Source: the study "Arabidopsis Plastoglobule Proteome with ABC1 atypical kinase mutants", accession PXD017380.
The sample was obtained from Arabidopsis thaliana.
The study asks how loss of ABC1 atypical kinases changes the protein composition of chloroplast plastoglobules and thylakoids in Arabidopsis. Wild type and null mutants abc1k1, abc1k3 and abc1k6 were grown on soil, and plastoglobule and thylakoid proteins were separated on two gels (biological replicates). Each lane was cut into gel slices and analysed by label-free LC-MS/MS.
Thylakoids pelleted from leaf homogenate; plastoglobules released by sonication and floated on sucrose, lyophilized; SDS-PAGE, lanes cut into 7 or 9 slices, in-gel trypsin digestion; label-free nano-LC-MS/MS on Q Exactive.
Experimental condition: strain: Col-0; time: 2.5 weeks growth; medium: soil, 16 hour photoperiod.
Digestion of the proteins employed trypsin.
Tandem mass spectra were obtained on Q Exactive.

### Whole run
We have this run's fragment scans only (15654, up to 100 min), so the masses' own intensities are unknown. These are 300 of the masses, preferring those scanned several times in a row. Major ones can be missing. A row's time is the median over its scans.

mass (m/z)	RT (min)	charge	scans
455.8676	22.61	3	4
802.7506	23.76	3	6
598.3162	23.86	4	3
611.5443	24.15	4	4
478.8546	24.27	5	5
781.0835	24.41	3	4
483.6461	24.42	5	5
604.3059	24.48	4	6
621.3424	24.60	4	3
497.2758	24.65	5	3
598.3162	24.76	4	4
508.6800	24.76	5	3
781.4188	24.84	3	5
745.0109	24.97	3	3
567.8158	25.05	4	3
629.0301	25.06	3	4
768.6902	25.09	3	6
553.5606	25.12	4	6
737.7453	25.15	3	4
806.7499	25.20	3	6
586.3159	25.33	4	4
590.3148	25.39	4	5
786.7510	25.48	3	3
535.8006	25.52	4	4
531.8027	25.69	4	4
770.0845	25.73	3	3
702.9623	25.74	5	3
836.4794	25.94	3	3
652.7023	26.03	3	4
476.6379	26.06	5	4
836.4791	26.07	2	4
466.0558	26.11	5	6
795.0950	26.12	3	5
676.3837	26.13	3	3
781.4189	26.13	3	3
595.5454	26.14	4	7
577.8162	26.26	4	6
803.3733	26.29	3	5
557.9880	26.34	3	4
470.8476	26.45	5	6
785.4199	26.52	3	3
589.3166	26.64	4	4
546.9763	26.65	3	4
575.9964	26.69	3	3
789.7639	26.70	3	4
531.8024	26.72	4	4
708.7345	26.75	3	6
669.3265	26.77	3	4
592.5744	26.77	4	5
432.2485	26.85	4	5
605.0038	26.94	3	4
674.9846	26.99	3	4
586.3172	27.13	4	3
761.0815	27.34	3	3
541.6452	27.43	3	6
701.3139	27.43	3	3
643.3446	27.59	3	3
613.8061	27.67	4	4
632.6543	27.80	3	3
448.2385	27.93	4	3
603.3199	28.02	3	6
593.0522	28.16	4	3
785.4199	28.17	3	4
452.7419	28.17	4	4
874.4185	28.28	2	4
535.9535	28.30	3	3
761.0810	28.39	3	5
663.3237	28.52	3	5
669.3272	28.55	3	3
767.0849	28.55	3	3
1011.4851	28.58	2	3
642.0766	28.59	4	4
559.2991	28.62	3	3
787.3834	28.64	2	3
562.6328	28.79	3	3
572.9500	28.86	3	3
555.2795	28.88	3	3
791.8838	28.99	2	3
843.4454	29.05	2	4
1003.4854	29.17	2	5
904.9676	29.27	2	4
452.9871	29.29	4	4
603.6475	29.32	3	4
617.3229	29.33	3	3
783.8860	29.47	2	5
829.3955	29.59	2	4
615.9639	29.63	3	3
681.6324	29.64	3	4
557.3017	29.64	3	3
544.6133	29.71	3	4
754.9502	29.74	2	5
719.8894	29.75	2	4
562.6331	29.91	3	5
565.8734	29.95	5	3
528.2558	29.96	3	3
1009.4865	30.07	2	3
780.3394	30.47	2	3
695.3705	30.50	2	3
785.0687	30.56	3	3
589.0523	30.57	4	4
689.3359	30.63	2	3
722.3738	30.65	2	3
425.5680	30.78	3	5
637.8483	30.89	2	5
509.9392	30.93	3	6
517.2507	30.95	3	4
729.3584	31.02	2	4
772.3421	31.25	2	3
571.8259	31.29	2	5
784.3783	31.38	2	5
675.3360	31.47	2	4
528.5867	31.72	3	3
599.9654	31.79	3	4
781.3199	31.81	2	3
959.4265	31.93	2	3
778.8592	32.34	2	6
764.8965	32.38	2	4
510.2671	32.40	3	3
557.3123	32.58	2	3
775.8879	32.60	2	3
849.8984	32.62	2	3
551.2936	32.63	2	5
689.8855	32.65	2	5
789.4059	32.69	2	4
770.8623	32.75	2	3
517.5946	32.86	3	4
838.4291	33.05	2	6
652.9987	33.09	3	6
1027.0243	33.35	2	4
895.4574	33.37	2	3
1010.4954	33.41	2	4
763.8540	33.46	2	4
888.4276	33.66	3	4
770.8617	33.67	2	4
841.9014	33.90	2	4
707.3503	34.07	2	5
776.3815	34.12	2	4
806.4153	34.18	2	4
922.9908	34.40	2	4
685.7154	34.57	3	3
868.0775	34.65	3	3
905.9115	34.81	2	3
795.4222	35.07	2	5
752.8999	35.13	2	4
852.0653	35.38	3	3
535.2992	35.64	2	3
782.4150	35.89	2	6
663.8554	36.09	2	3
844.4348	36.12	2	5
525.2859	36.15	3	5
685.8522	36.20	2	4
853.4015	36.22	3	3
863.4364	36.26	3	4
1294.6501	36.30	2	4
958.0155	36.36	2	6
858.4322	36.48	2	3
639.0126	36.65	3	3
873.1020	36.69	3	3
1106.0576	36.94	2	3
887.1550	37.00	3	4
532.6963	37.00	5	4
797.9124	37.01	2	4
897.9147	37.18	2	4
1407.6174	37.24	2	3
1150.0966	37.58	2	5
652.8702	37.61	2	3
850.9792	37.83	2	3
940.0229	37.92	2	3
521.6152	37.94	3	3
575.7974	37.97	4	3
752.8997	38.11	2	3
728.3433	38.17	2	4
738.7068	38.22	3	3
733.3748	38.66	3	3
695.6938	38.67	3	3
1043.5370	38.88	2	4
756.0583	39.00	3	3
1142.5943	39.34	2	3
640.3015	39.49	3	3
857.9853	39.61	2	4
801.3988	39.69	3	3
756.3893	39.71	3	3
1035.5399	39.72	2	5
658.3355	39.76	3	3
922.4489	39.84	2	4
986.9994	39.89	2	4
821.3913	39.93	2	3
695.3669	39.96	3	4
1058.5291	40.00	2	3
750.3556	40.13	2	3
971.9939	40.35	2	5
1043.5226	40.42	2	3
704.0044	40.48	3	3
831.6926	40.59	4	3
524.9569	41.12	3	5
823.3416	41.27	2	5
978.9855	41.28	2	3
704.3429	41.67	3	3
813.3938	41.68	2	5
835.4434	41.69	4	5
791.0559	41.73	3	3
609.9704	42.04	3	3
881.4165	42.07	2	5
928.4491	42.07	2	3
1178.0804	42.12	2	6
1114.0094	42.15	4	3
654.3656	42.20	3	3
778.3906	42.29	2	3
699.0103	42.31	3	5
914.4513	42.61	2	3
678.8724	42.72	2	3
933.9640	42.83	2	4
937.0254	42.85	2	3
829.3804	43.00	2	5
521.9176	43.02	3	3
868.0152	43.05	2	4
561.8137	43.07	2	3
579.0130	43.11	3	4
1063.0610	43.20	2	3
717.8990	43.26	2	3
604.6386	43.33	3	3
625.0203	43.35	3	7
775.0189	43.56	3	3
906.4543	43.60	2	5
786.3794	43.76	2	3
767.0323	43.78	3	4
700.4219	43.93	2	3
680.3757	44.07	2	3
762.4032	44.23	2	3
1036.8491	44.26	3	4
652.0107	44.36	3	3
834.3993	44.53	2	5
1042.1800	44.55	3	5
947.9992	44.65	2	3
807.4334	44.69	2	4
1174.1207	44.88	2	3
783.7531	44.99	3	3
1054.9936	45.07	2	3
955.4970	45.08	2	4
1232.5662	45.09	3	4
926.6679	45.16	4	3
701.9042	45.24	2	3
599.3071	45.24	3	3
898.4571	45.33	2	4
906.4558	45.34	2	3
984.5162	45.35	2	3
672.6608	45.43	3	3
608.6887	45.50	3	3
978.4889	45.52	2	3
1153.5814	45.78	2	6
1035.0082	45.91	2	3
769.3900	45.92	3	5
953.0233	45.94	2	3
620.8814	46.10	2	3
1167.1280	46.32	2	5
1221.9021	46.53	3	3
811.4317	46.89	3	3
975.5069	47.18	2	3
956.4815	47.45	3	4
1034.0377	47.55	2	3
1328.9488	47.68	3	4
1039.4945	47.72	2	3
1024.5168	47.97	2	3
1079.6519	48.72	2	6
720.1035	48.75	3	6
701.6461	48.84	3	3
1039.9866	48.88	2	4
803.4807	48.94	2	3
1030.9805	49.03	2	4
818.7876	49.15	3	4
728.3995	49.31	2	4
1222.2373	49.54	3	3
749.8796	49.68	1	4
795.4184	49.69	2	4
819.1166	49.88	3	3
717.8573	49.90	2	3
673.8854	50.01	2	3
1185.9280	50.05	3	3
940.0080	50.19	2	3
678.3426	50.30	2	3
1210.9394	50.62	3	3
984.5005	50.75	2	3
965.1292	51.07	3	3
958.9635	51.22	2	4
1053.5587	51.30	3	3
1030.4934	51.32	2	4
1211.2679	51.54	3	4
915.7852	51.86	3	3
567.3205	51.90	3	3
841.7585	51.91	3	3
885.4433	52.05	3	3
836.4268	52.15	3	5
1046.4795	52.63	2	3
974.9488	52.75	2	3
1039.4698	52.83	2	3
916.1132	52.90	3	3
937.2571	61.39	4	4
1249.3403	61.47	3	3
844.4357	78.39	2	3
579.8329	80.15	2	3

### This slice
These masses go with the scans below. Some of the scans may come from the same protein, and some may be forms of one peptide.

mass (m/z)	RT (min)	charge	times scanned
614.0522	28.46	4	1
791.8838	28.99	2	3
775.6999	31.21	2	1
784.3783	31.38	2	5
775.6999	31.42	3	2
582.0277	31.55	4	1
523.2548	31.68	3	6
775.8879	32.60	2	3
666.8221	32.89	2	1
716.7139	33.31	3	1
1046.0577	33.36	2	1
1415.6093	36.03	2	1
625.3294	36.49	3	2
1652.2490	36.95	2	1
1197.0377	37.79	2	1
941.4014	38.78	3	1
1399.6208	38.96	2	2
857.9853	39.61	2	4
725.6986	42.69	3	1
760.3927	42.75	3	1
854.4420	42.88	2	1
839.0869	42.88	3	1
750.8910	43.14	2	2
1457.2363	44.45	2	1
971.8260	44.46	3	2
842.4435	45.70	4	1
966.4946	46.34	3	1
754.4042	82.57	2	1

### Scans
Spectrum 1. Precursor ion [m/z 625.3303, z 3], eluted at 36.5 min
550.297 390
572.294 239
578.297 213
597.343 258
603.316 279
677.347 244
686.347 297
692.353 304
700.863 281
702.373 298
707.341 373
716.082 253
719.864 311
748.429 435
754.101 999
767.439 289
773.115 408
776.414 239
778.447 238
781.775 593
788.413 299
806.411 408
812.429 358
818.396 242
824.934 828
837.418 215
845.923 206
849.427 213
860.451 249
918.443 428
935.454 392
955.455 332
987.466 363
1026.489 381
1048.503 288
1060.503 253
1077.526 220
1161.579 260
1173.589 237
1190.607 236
Match: GPAPLS[Formyl]LALAHADIDEAGK
Match probability: 0.35
Other contenders: nothing close
Annotation:
  719.864 y14++
  776.414 y15++
  818.396 y8+
  824.934 y16++
  860.451 y17++
  955.455 y9+
  1026.489 y10+

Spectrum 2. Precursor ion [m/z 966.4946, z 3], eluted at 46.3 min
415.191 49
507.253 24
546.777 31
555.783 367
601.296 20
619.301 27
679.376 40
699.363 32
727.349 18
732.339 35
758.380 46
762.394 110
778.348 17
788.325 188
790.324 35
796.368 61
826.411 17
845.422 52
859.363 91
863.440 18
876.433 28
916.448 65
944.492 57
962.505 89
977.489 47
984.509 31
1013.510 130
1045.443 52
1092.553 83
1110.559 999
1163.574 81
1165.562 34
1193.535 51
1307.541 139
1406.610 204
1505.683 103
Match: SLPTGYMLVPYATFFVPPGTGGGGGGTPAK
Match probability: 0.60
Other contenders: nothing close
Annotation:
  507.253 y13++
  546.777 y14-H2O++
  555.783 y14++
  601.296 b6-H2O+
  619.301 b6+
  727.349 int PYATFF
  732.339 b7-H2O+
  758.380 y10+
  845.422 b8-H2O+
  863.440 b8+
  916.448 y12+
  944.492 b9-H2O+
  962.505 b9+
  1013.510 y13+
  1092.553 y14-H2O+
  1110.559 y14+

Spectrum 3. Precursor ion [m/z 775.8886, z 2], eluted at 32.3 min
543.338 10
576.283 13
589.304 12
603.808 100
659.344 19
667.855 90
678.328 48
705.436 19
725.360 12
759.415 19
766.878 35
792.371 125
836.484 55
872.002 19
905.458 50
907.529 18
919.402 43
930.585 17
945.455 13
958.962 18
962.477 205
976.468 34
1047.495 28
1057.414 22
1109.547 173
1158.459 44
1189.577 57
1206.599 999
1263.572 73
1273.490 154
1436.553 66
Match: TDKPFGINGSMDLR
Match probability: 0.99
Other contenders: nothing close
Annotation:
  589.304 b5+
  603.808 y11++
  659.344 y12-NH3++
  667.855 y12++
  678.328 y6+
  725.360 y13++
  759.415 b7+
  766.878 precursor-H2O++
  792.371 y7+
  905.458 y8+
  945.455 y9-NH3+
  962.477 y9+
  1109.547 y10+
  1189.577 y11-NH3+
  1206.599 y11+
  1263.572 b12+

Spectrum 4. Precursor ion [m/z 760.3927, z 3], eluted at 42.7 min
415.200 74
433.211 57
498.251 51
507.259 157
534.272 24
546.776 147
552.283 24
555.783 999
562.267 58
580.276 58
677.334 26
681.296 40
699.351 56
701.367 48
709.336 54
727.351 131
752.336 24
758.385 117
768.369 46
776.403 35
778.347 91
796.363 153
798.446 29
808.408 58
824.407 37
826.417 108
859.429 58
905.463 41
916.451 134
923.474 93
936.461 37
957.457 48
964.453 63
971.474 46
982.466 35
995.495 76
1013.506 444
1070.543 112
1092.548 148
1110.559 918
Match: MLVPYATFFVPPGTGGGGGGTPAK
Match probability: 0.90
Other contenders: nothing close
Annotation:
  433.211 int PYAT
  498.251 y13-H2O++
  507.259 y13++
  546.776 y14-H2O++
  555.783 y14++
  580.276 int PYATF
  701.367 y9+
  727.351 int PYATFF
  758.385 y10+
  776.403 b7+
  859.429 y11+
  905.463 b8-H2O+
  916.451 y12+
  923.474 b8+
  995.495 y13-H2O+
  1013.506 y13+
  1070.543 b9+
  1092.548 y14-H2O+
  1110.559 y14+

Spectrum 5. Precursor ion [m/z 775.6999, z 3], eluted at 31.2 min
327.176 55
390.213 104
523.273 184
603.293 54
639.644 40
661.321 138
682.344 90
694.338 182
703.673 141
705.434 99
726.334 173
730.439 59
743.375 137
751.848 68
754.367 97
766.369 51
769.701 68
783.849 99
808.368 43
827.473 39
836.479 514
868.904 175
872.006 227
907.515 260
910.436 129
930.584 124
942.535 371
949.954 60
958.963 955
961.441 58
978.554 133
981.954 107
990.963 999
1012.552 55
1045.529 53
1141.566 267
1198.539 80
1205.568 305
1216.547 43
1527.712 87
Match: TDKPFGIN[Deamidated]GSM[Oxidation]DLRDGVDASGR
Match probability: 0.90
Other contenders: nothing close
Annotation:
  390.213 y4+
  523.273 y10++
  661.321 y7+
  694.338 y14-CH4SO++
  703.673 y20+++
  726.334 y14++
  751.848 y15-CH4SO++
  754.367 precursor-CH4SO+++
  766.369 b14-H2O++
  769.701 precursor-H2O+++
  783.849 y15++
  868.904 y17++
  958.963 y19-CH4SO++
  981.954 y19-H2O++
  990.963 y19++
  1045.529 y10+
  1216.547 b12-CH4SO+

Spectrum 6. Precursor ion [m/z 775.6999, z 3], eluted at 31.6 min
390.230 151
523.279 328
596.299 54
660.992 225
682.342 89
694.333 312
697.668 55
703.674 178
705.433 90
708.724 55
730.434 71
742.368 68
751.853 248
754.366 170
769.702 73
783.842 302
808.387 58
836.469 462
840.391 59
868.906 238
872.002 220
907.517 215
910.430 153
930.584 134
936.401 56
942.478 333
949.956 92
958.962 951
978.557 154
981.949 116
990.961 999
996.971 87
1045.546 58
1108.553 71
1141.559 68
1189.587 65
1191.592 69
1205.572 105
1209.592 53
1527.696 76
Same precursor as scan 5 and at about the same time. The peaks in common include that scan's y10+, y10++, y15++, y17++, y19++ and y20+++.
Match: TDKPFGIN[Deamidated]GSM[Oxidation]DLRDGVDASGR
Match probability: 0.50
Other contenders: nothing close
Annotation:
  523.279 y10++
  703.674 y20+++
  742.368 b7-NH3+
  751.853 y15-CH4SO++
  754.366 precursor-CH4SO+++
  769.702 precursor-H2O+++
  783.842 y15++
  808.387 y16-CH4SO++
  840.391 y16++
  868.906 y17++
  958.962 y19-CH4SO++
  981.949 y19-H2O++
  990.961 y19++
  1045.546 y10+

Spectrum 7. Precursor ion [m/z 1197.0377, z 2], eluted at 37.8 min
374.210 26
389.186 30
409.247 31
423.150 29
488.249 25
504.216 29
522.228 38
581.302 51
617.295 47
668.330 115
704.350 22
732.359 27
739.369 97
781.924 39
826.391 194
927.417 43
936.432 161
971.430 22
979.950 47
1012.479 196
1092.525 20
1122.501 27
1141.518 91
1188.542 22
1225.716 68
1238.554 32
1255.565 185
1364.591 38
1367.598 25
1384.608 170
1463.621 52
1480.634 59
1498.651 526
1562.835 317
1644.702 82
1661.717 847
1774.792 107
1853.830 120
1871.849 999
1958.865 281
Match: VDGYSPIYNENEWSASGDVYK
Match probability: 0.99
Other contenders: nothing close
Annotation:
  374.210 int PIY
  409.247 y3+
  423.150 int DGYS
  488.249 int PIYN
  504.216 b5-H2O+
  522.228 b5+
  581.302 y5+
  617.295 int PIYNE
  668.330 y6+
  732.359 b7+
  739.369 y7+
  826.391 y8+
  927.417 y16-H2O++
  936.432 y16++
  971.430 y17-NH3++
  979.950 y17++
  1012.479 y9+
  1141.518 y10+
  1188.542 precursor-NH3++
  1238.554 y11-NH3+
  1255.565 y11+
  1364.591 b12-NH3+
  1367.598 y12-NH3+
  1384.608 y12+
  1480.634 y13-H2O+
  1498.651 y13+
  1644.702 y14-NH3+
  1661.717 y14+
  1774.792 y15+
  1853.830 y16-H2O+
  1871.849 y16+
  1958.865 y17+

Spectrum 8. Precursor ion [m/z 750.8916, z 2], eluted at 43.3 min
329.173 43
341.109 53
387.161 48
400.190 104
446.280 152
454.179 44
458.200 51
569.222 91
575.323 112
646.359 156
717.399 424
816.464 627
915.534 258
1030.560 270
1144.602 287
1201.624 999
Match: DALGNDVVAAEWLK
Match probability: 0.99
Other contenders: nothing close
Annotation:
  446.280 y3+
  569.222 b6-NH3+
  575.323 y4+
  646.359 y5+
  717.399 y6+
  816.464 y7+
  915.534 y8+
  1030.560 y9+
  1144.602 y10+
  1201.624 y11+

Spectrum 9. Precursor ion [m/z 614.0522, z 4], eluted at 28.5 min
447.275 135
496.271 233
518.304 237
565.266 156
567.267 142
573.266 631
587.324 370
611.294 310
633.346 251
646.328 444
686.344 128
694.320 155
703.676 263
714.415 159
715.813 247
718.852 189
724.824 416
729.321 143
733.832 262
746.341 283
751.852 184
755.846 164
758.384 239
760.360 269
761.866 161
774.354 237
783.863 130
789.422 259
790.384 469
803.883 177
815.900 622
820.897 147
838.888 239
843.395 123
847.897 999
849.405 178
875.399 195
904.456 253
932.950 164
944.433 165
Against scan 5, the neutral mass is about 128.10 Da heavier. Moved by the same mass, divided by the ion's charge: scan 5's y4+ to 518.304 (y5+ here), y7+ to 789.422 (y8+ here), y10++ to 587.324 (y11++ here), y14++ to 790.384 (y15++ here), y15++ to 847.897 (y16++ here).
Match: TDKPFGIN[Deamidated]GSM[Oxidation]DLRDGVDASGRK
Match probability: 0.99
Other contenders: nothing close
Annotation:
  447.275 y4+
  518.304 y5+
  587.324 y11++
  646.328 b6+
  703.676 y20+++
  758.384 y15-CH4SO++
  761.866 y14++
  789.422 y8+
  790.384 y15++
  815.900 y16-CH4SO++
  838.888 y16-H2O++
  847.897 y16++
  904.456 y9+
  932.950 y18++

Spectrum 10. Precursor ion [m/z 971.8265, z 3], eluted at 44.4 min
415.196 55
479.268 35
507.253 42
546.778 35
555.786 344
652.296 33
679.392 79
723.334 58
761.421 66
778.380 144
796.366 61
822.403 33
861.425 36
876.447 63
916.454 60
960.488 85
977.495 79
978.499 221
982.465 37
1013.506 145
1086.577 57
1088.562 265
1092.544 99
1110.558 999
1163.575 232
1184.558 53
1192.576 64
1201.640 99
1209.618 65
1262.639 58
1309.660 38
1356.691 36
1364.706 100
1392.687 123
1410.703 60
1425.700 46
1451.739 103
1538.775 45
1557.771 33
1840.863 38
Against scan 4, the neutral mass is about 634.30 Da heavier. Recurring here: scan 4's y12+, y13+, y13++, y14+ and y14++. Shifted by that mass: scan 4's b7+ to 1410.703 (b13+ here), b8+ to 1557.771 (b14+ here).
Match: SLPTGYM[Oxidation]LVPYATFFVPPGTGGGGGGTPAK
Match probability: 0.85
Other contenders: SLP[Oxidation]TGYMLVPYATFFVPPGTGGGGGGTPAK, probability 0.05
Same sequence; the site is what is uncertain.
Annotation (first sequence):
  507.253 y13++
  546.778 y14-H2O++
  555.786 y14++
  861.425 b8-H2O+
  916.454 y12+
  960.488 b9-H2O+
  978.499 b9+
  1013.506 y13+
  1092.544 y14-H2O+
  1110.558 y14+
  1209.618 y15+
  1309.660 b12+
  1356.691 y16+
  1392.687 b13-H2O+
  1410.703 b13+
  1557.771 b14+

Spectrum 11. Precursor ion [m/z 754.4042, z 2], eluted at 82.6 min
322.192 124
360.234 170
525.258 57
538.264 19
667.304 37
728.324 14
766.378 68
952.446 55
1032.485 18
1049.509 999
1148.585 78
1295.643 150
Match: VLFVPWVETDFR
Match probability: 0.99
Other contenders: nothing close
Annotation:
  322.192 y2+
  360.234 b3+
  525.258 y8++
  538.264 y4+
  667.304 y5+
  728.324 int PWVETD
  766.378 y6+
  952.446 y7+
  1032.485 y8-NH3+
  1049.509 y8+
  1148.585 y9+
  1295.643 y10+

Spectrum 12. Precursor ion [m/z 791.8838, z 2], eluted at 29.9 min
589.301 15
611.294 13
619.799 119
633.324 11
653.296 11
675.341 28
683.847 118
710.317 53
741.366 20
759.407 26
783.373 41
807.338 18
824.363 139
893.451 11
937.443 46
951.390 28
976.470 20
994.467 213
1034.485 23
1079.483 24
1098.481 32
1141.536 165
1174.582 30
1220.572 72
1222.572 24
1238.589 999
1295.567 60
Against scan 3, this peptide measures about 31.99 Da heavier. Recurring here: that scan's b5+ and b7+. Shifted by that mass: scan 3's b12+ to 1295.567, y6+ to 710.317, y7+ to 824.363, y8+ to 937.443, y9+ to 994.467.
Match: TDKPFGINGSM[Dioxidation]DLR
Match probability: 0.85
Other contenders: nothing close
Annotation:
  589.301 b5+
  619.799 y11++
  653.296 y5+
  683.847 y12++
  710.317 y6+
  741.366 y13++
  759.407 b7+
  783.373 precursor-NH3++
  807.338 y7-NH3+
  824.363 y7+
  937.443 y8+
  994.467 y9+
  1141.536 y10+
  1220.572 y11-H2O+
  1238.589 y11+
  1295.567 b12+

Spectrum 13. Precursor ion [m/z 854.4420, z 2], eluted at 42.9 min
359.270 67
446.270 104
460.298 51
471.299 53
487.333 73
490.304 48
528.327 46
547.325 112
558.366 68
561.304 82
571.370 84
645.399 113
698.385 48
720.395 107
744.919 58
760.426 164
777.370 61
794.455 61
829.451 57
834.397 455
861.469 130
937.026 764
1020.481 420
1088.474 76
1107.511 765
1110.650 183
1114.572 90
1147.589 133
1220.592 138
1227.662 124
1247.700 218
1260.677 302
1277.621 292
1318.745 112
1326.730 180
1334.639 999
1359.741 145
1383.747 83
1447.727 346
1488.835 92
Match: LFIGGLSWGTDDASLR
Match probability: 0.99
Other contenders: nothing close
Annotation:
  446.270 y4+
  561.304 y5+
  777.370 y7+
  834.397 y8+
  1020.481 y9+
  1107.511 y10+
  1147.589 b11+
  1220.592 y11+
  1277.621 y12+
  1334.639 y13+
  1447.727 y14+

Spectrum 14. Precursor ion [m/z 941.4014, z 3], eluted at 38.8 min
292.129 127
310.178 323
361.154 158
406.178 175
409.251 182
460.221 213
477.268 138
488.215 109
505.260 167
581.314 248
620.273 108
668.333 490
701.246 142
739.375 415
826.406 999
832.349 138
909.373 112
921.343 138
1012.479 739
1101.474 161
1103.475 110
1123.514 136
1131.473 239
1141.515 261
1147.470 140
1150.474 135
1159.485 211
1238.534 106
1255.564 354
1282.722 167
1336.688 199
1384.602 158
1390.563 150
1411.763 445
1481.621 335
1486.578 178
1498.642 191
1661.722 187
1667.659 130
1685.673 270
Match: unidentified

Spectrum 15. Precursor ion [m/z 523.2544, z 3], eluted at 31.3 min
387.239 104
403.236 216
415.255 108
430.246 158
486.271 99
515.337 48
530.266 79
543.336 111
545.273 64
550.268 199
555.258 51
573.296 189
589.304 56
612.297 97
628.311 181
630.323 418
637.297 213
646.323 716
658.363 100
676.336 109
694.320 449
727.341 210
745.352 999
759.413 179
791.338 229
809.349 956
Relative to scan 3, this peptide measures about 16.98 Da heavier. Recurring here: scan 3's b5+ and b7+. Moved by the same mass, divided by the ion's charge: that scan's y7+ to 809.349, y11++ to 612.297, y12++ to 676.336.
Match: TDKPFGIN[Deamidated]GSM[Oxidation]DLR
Match probability: 0.99
Other contenders: nothing close
Annotation:
  403.236 y3+
  430.246 int KPFG
  486.271 y4-CH4SO+
  530.266 int PFGIN[Deamidated]
  550.268 y4+
  555.258 y10-NH3++
  589.304 b5+
  612.297 y11++
  628.311 b6-H2O+
  630.323 y6-CH4SO+
  637.297 y5+
  646.323 b6+
  676.336 y12++
  694.320 y6+
  745.352 y7-CH4SO+
  759.413 b7+
  791.338 y7-H2O+
  809.349 y7+

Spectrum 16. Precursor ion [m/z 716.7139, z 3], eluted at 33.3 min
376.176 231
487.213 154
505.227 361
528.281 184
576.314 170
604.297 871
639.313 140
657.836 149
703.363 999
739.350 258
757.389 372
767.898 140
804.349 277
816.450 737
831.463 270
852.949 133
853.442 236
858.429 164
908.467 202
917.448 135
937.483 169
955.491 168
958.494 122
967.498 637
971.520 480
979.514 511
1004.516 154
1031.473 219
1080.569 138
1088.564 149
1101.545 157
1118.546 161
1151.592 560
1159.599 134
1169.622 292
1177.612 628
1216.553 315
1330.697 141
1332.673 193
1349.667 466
Match: TLTQGLK[Carbamidomethyl]GDPTYLVVENDK
Match probability: 0.75
Other contenders: nothing close
Annotation:
  487.213 y4-H2O+
  505.227 y4+
  576.314 b11-H2O++
  604.297 y5+
  657.836 b12-H2O++
  703.363 y6+
  767.898 y13++
  816.450 y7+
  852.949 y15++
  908.467 y16-NH3++
  958.494 y17-H2O++
  967.498 y17++
  971.520 b9+
  979.514 y8+
  1080.569 y9+
  1159.599 y10-H2O+
  1169.622 b11+
  1177.612 y10+
  1332.673 b12+
  1349.667 y12+

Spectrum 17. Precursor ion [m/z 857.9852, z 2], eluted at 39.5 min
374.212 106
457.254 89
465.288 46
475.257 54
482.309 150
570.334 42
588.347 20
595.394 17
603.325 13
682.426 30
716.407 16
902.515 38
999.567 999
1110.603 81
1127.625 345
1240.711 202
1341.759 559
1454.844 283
Match: M[Oxidation]IITLQPGYSIPPLR
Match probability: 0.99
Other contenders: nothing close
Annotation:
  374.212 b3+
  457.254 b4-H2O+
  465.288 y4-NH3+
  475.257 b4+
  482.309 y4+
  570.334 b5-H2O+
  588.347 b5+
  595.394 y5+
  682.426 y6+
  716.407 b6+
  902.515 y8+
  999.567 y9+
  1110.603 y10-NH3+
  1127.625 y10+
  1240.711 y11+
  1341.759 y12+
  1454.844 y13+

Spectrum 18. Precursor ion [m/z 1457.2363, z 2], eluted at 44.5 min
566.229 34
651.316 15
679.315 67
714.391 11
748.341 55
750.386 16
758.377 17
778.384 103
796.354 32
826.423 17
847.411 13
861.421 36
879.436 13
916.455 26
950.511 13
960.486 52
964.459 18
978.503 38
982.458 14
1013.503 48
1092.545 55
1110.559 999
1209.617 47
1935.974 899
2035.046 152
Same neutral mass as scan 10, at another charge and at about the same time. The peaks in common include that scan's b9+, y12+, y13+, y14+ and y15+.
Match: SLPTGYM[Oxidation]LVPYATFFVPPGTGGGGGGTPAK
Match probability: 0.50
Other contenders: SLP[Oxidation]TGYMLVPYATFFVPPGTGGGGGGTPAK, probability 0.10
Same sequence; the site is what is uncertain.
Annotation (first sequence):
  566.229 int PTGYM[Oxidation]
  679.315 int PTGYM[Oxidation]L
  748.341 b7-H2O+
  758.377 y10+
  861.421 b8-H2O+
  879.436 b8+
  916.455 y12+
  950.511 a9+
  960.486 b9-H2O+
  978.503 b9+
  1013.503 y13+
  1092.545 y14-H2O+
  1110.559 y14+
  1209.617 y15+
  1935.974 y21+
  2035.046 y22+

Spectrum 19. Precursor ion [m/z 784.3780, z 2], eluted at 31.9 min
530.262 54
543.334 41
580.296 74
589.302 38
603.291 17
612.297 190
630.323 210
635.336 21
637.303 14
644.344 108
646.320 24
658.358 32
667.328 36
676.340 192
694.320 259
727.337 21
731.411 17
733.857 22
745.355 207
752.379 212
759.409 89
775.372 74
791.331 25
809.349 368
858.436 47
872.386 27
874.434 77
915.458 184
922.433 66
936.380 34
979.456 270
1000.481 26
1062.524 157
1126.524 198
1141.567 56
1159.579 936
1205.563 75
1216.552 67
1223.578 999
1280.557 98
The same neutral mass as scan 15, in a different charge state. The peaks in common include scan 15's b5+, b6+, b7+, y5+, y6+, y7+, y11++ and y12++.
Match: TDKPFGIN[Deamidated]GSM[Oxidation]DLR
Match probability: 0.99
Other contenders: nothing close
Annotation:
  530.262 int PFGIN[Deamidated]
  580.296 y11-CH4SO++
  589.302 b5+
  603.291 y11-H2O++
  612.297 y11++
  630.323 y6-CH4SO+
  637.303 y5+
  644.344 y12-CH4SO++
  646.320 b6+
  667.328 y12-H2O++
  676.340 y12++
  694.320 y6+
  731.411 a7+
  733.857 y13++
  745.355 y7-CH4SO+
  752.379 precursor-CH4SO++
  759.409 b7+
  775.372 precursor-H2O++
  791.331 y7-H2O+
  809.349 y7+
  858.436 y8-CH4SO+
  874.434 b8+
  915.458 y9-CH4SO+
  922.433 y8+
  979.456 y9+
  1000.481 b10-H2O+
  1062.524 y10-CH4SO+
  1126.524 y10+
  1159.579 y11-CH4SO+
  1205.563 y11-H2O+
  1216.552 b12-CH4SO+
  1223.578 y11+
  1280.557 b12+

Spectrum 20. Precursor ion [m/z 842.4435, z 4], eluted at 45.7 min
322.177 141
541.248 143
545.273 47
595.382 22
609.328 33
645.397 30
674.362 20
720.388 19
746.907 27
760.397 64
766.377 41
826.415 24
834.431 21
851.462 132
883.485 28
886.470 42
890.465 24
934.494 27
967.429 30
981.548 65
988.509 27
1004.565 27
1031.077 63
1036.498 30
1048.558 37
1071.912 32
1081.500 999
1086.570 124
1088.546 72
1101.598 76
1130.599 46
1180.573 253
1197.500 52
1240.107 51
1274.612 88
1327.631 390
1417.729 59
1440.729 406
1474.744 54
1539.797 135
Match: GPAPLSLALAHADIDEAGKVLFVPW[Dioxidation]VETDFR
Match probability: 0.40
Other contenders: nothing close
Annotation:
  541.248 y8++
  595.382 int PLSLAL
  766.377 y6+
  834.431 y13++
  967.429 y7-NH3+
  1081.500 y8+
  1180.573 y9+
  1327.631 y10+
  1440.729 y11+
  1539.797 y12+

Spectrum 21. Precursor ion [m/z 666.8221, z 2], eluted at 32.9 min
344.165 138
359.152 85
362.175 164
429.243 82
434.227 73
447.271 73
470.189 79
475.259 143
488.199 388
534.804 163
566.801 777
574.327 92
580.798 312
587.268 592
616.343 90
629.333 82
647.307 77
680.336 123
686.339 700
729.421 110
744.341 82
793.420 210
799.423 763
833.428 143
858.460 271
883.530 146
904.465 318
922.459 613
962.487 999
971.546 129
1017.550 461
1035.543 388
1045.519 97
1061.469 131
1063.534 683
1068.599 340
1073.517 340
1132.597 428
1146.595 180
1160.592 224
Match: GDPTYLVVEN[Ammonia-loss]DK
Match probability: 0.70
Other contenders: nothing close
Annotation:
  362.175 int PTY
  470.189 y4-H2O+
  475.259 int PTYL
  488.199 y4+
  574.327 int PTYLV
  580.798 y10++
  587.268 y5+
  647.307 b6+
  686.339 y6+
  799.423 y7+
  962.487 y8+
  1045.519 y9-H2O+
  1063.534 y9+
  1160.592 y10+

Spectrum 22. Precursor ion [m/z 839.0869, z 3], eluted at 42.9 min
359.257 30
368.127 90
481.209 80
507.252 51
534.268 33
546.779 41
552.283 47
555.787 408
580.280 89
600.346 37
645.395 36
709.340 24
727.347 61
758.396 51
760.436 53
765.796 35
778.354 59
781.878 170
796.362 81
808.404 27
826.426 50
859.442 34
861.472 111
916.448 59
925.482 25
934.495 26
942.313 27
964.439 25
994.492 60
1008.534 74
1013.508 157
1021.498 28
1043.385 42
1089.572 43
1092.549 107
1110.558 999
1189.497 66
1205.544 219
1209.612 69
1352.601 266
Relative to scan 10, this peptide measures about 398.22 Da lighter. Recurring here: that scan's y12+, y13+, y13++, y14+, y14++ and y15+. Moved by the same mass: that scan's b9+ to 580.280 (b5+ here).
Match: GYM[Oxidation]LVPYATFFVPPGTGGGGGGTPAK
Match probability: 0.90
Other contenders: nothing close
Annotation:
  368.127 b3+
  481.209 b4+
  507.252 y13++
  546.779 y14-H2O++
  552.283 a5+
  555.787 y14++
  580.280 b5+
  727.347 int PYATFF
  859.442 y11+
  916.448 y12+
  1013.508 y13+
  1092.549 y14-H2O+
  1110.558 y14+
  1209.612 y15+

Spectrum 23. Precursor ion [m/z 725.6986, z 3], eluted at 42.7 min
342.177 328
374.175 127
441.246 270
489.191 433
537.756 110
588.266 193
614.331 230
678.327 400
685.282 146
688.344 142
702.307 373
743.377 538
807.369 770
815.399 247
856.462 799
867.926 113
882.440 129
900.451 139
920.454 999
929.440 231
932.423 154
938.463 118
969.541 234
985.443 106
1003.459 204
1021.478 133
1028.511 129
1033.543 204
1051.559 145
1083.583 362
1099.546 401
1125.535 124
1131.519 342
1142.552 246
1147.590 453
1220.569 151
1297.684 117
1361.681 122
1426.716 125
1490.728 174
Match: NLNVPFEDVNILENEM[Oxidation]LR
Match probability: 0.99
Other contenders: nothing close
Annotation:
  342.177 b3+
  374.175 int PFE
  441.246 b4+
  588.266 int PFEDV
  614.331 y5-CH4SO+
  678.327 y5+
  702.307 int PFEDVN
  807.369 y6+
  867.926 y14++
  920.454 y7+
  929.440 b8+
  969.541 y8-CH4SO+
  1028.511 b9+
  1033.543 y8+
  1083.583 y9-CH4SO+
  1125.535 b10-NH3+
  1142.552 b10+
  1147.590 y9+
  1297.684 y11-CH4SO+
  1361.681 y11+
  1426.716 y12-CH4SO+
  1490.728 y12+

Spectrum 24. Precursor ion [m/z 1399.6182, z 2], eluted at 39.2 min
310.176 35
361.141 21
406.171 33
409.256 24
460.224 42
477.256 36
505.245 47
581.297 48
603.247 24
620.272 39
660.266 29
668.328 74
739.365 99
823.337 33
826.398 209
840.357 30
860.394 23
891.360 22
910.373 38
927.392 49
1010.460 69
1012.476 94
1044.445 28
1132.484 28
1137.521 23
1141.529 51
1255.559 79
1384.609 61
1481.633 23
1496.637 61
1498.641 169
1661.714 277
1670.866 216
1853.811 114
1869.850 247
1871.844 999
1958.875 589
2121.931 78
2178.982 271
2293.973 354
Against scan 7, the neutral mass is about 405.16 Da heavier. The peaks in common include scan 7's y9+, y10+, y11+, y12+, y13+, y14+, y16+ and y17+. Moved by the same mass: that scan's b5+ to 927.392 (b9+ here), b7+ to 1137.521 (b11+ here).
Match: YGANVDGYSPIYNENEWSASGDVYK
Match probability: 0.99
Other contenders: nothing close
Annotation:
  310.176 y2+
  406.171 b4+
  505.245 b5+
  581.297 y5+
  603.247 b6-NH3+
  620.272 b6+
  660.266 b7-NH3+
  668.328 y6+
  739.365 y7+
  823.337 b8-NH3+
  826.398 y8+
  840.357 b8+
  910.373 b9-NH3+
  927.392 b9+
  1012.476 y9+
  1137.521 b11+
  1141.529 y10+
  1255.559 y11+
  1384.609 y12+
  1481.633 y13-NH3+
  1498.641 y13+
  1661.714 y14+
  1853.811 y16-H2O+
  1871.844 y16+
  1958.875 y17+
  2121.931 y18+
  2178.982 y19+
  2293.973 y20+

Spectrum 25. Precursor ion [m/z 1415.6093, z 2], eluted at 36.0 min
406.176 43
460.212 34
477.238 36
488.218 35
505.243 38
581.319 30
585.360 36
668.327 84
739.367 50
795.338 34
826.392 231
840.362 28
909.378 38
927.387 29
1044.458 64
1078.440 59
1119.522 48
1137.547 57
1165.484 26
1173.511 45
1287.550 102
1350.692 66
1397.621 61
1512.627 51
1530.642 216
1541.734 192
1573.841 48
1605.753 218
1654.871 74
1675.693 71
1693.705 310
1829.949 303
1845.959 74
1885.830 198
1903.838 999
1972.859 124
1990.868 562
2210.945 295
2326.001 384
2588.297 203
Against scan 24, the neutral mass is about 31.98 Da heavier. Recurring here: that scan's b4+, b5+, b8+, b9+, y6+, y7+ and y8+. Moved by the same mass: that scan's y9+ to 1044.458, y10+ to 1173.511, y11+ to 1287.550, y13+ to 1530.642, y14+ to 1693.705.
Match: YGANVDGYSPIYNENEW[Dioxidation]SASGDVYK
Match probability: 0.90
Other contenders: nothing close
Annotation:
  406.176 b4+
  488.218 b5-NH3+
  505.243 b5+
  668.327 y6+
  739.367 y7+
  826.392 y8+
  840.362 b8+
  909.378 b9-H2O+
  927.387 b9+
  1044.458 y9+
  1119.522 b11-H2O+
  1173.511 y10+
  1287.550 y11+
  1397.621 b13-NH3+
  1512.627 y13-H2O+
  1530.642 y13+
  1675.693 y14-H2O+
  1693.705 y14+
  1885.830 y16-H2O+
  1903.838 y16+
  1972.859 y17-H2O+
  1990.868 y17+
  2210.945 y19+
  2326.001 y20+

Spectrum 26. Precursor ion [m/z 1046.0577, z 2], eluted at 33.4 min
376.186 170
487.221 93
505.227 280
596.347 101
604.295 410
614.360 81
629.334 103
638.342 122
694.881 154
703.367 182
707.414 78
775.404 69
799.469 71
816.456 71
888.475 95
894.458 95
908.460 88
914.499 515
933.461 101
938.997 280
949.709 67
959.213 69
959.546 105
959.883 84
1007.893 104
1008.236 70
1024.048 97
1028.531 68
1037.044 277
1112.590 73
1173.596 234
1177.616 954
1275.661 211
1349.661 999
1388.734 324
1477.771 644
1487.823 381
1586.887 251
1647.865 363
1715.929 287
Match: TLTQGLKGDPTYLVVENDK
Match probability: 0.99
Other contenders: nothing close
Annotation:
  376.186 y3+
  487.221 y4-H2O+
  505.227 y4+
  596.347 b6-H2O+
  604.295 y5+
  614.360 b6+
  629.334 b12-H2O++
  638.342 b12++
  694.881 b13++
  703.367 y6+
  799.469 b8+
  816.456 y7+
  888.475 y16++
  914.499 b9+
  938.997 y17++
  1037.044 precursor-H2O++
  1112.590 b11+
  1177.616 y10+
  1275.661 b12+
  1349.661 y12+
  1388.734 b13+
  1477.771 y13+
  1487.823 b14+
  1586.887 b15+
  1647.865 y15+
  1715.929 b16+

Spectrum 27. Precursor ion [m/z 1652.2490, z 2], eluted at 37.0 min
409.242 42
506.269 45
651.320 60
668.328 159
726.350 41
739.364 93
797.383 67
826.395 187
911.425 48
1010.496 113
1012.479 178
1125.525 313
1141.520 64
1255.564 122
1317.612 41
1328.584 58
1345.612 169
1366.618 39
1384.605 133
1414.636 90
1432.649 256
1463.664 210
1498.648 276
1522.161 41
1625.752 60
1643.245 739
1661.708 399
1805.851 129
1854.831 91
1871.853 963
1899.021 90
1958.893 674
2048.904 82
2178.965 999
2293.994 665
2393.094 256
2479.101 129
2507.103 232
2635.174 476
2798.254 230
Relative to scan 24, the neutral mass is about 505.26 Da heavier. The peaks in common include scan 24's y11+, y12+, y13+, y14+, y16+, y17+, y19+ and y20+. Shifted by that mass: scan 24's b4+ to 911.425 (b8+ here), b5+ to 1010.496 (b9+ here), b6+ to 1125.525 (b10+ here), b8+ to 1345.612 (b12+ here), b9+ to 1432.649 (b13+ here).
Match: YVDKYGANVDGYSPIYNENEWSASGDVYK
Match probability: 0.99
Other contenders: nothing close
Annotation:
  409.242 y3+
  506.269 b4+
  651.320 b5-H2O+
  668.328 y6+
  726.350 b6+
  739.364 y7+
  797.383 b7+
  826.395 y8+
  911.425 b8+
  1010.496 b9+
  1012.479 y9+
  1125.525 b10+
  1141.520 y10+
  1255.564 y11+
  1317.612 a12+
  1328.584 b12-NH3+
  1345.612 b12+
  1384.605 y12+
  1414.636 b13-H2O+
  1432.649 b13+
  1463.664 y26++
  1498.648 y13+
  1625.752 b15-NH3+
  1643.245 precursor-H2O++
  1661.708 y14+
  1805.851 b16+
  1854.831 y16-NH3+
  1871.853 y16+
  1958.893 y17+
  2178.965 y19+
  2293.994 y20+
  2393.094 y21+
  2507.103 y22+
  2635.174 y24+
  2798.254 y25+

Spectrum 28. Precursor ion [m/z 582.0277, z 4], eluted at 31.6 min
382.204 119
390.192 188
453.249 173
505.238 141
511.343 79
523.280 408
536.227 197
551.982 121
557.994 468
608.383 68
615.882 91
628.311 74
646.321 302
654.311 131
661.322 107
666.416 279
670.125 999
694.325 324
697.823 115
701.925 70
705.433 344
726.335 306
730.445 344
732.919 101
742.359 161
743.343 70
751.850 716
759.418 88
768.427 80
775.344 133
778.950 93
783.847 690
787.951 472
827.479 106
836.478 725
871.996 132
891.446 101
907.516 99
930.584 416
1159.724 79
Same neutral mass as scan 5, at another charge and at about the same time. The peaks in common include scan 5's y7+, y10++, y14++ and y15++.
Match: TDKPFGIN[Deamidated]GSM[Oxidation]DLRDGVDASGR
Match probability: 0.90
Other contenders: nothing close
Annotation:
  505.238 y5+
  523.280 y10++
  628.311 b6-H2O+
  646.321 b6+
  654.311 y12++
  661.322 y7+
  697.823 y13++
  726.335 y14++
  751.850 y15-CH4SO++
  783.847 y15++

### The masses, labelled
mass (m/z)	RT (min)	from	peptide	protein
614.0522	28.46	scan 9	TDKPFGIN[Deamidated]GSM[Oxidation]DLRDGVDASGRK	PSBR
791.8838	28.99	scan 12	TDKPFGINGSM[Dioxidation]DLR	PSBR
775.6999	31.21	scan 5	TDKPFGIN[Deamidated]GSM[Oxidation]DLRDGVDASGR	PSBR
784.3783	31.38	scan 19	TDKPFGIN[Deamidated]GSM[Oxidation]DLR	PSBR
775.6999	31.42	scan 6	TDKPFGIN[Deamidated]GSM[Oxidation]DLRDGVDASGR (uncertain)	PSBR, if the peptide is right
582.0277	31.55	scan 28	TDKPFGIN[Deamidated]GSM[Oxidation]DLRDGVDASGR	PSBR
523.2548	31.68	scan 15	TDKPFGIN[Deamidated]GSM[Oxidation]DLR	PSBR
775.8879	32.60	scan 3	TDKPFGINGSMDLR	PSBR
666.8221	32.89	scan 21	GDPTYLVVEN[Ammonia-loss]DK (uncertain)	petC, if the peptide is right
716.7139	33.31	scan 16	TLTQGLK[Carbamidomethyl]GDPTYLVVENDK (uncertain)	petC, if the peptide is right
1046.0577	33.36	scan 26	TLTQGLKGDPTYLVVENDK	petC
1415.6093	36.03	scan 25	YGANVDGYSPIYNENEW[Dioxidation]SASGDVYK	PSBR
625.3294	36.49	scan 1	GPAPLS[Formyl]LALAHADIDEAGK (only a guess)	petC, if the peptide is right
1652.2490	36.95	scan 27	YVDKYGANVDGYSPIYNENEWSASGDVYK	PSBR
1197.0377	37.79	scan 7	VDGYSPIYNENEWSASGDVYK	PSBR
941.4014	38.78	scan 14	no label	-
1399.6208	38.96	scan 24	YGANVDGYSPIYNENEWSASGDVYK	PSBR
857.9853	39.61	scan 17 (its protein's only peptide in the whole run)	M[Oxidation]IITLQPGYSIPPLR	rpl23-A (rests on one peptide)
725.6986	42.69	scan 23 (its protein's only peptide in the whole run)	NLNVPFEDVNILENEM[Oxidation]LR	GRXS14 (rests on one peptide)
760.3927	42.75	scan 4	MLVPYATFFVPPGTGGGGGGTPAK	petC
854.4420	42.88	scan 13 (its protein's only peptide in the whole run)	LFIGGLSWGTDDASLR	RBG2 (rests on one peptide)
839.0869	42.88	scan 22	GYM[Oxidation]LVPYATFFVPPGTGGGGGGTPAK	petC
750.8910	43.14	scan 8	DALGNDVVAAEWLK	petC
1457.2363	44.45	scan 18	SLPTGYM[Oxidation]LVPYATFFVPPGTGGGGGGTPAK (uncertain)	petC, if the peptide is right
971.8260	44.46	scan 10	SLPTGYM[Oxidation]LVPYATFFVPPGTGGGGGGTPAK (site uncertain)	petC
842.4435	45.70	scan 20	GPAPLSLALAHADIDEAGKVLFVPW[Dioxidation]VETDFR (only a guess)	petC, if the peptide is right
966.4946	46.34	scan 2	SLPTGYMLVPYATFFVPPGTGGGGGGTPAK (uncertain)	petC, if the peptide is right
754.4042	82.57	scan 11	VLFVPWVETDFR	petC

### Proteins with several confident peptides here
- Scans 3, 5, 7, 9, 12, 15, 19, 24, 25, 27 and 28: 6 peptides of Photosystem II 10 kDa polypeptide, chloroplastic (PSBR, P27202). These scans cover residues 49-71 and 80-108 of its 140 residues. Scan 6 may belong here too.
- Scans 4, 8, 10, 11, 22 and 26: 6 peptides of Cytochrome b6-f complex iron-sulfur subunit, chloroplastic (petC, Q9ZR03). These scans cover residues 77-120, 128-146 and 210-221 of its 229 residues. Scans 1, 2, 16, 18, 20 and 21 may belong here too.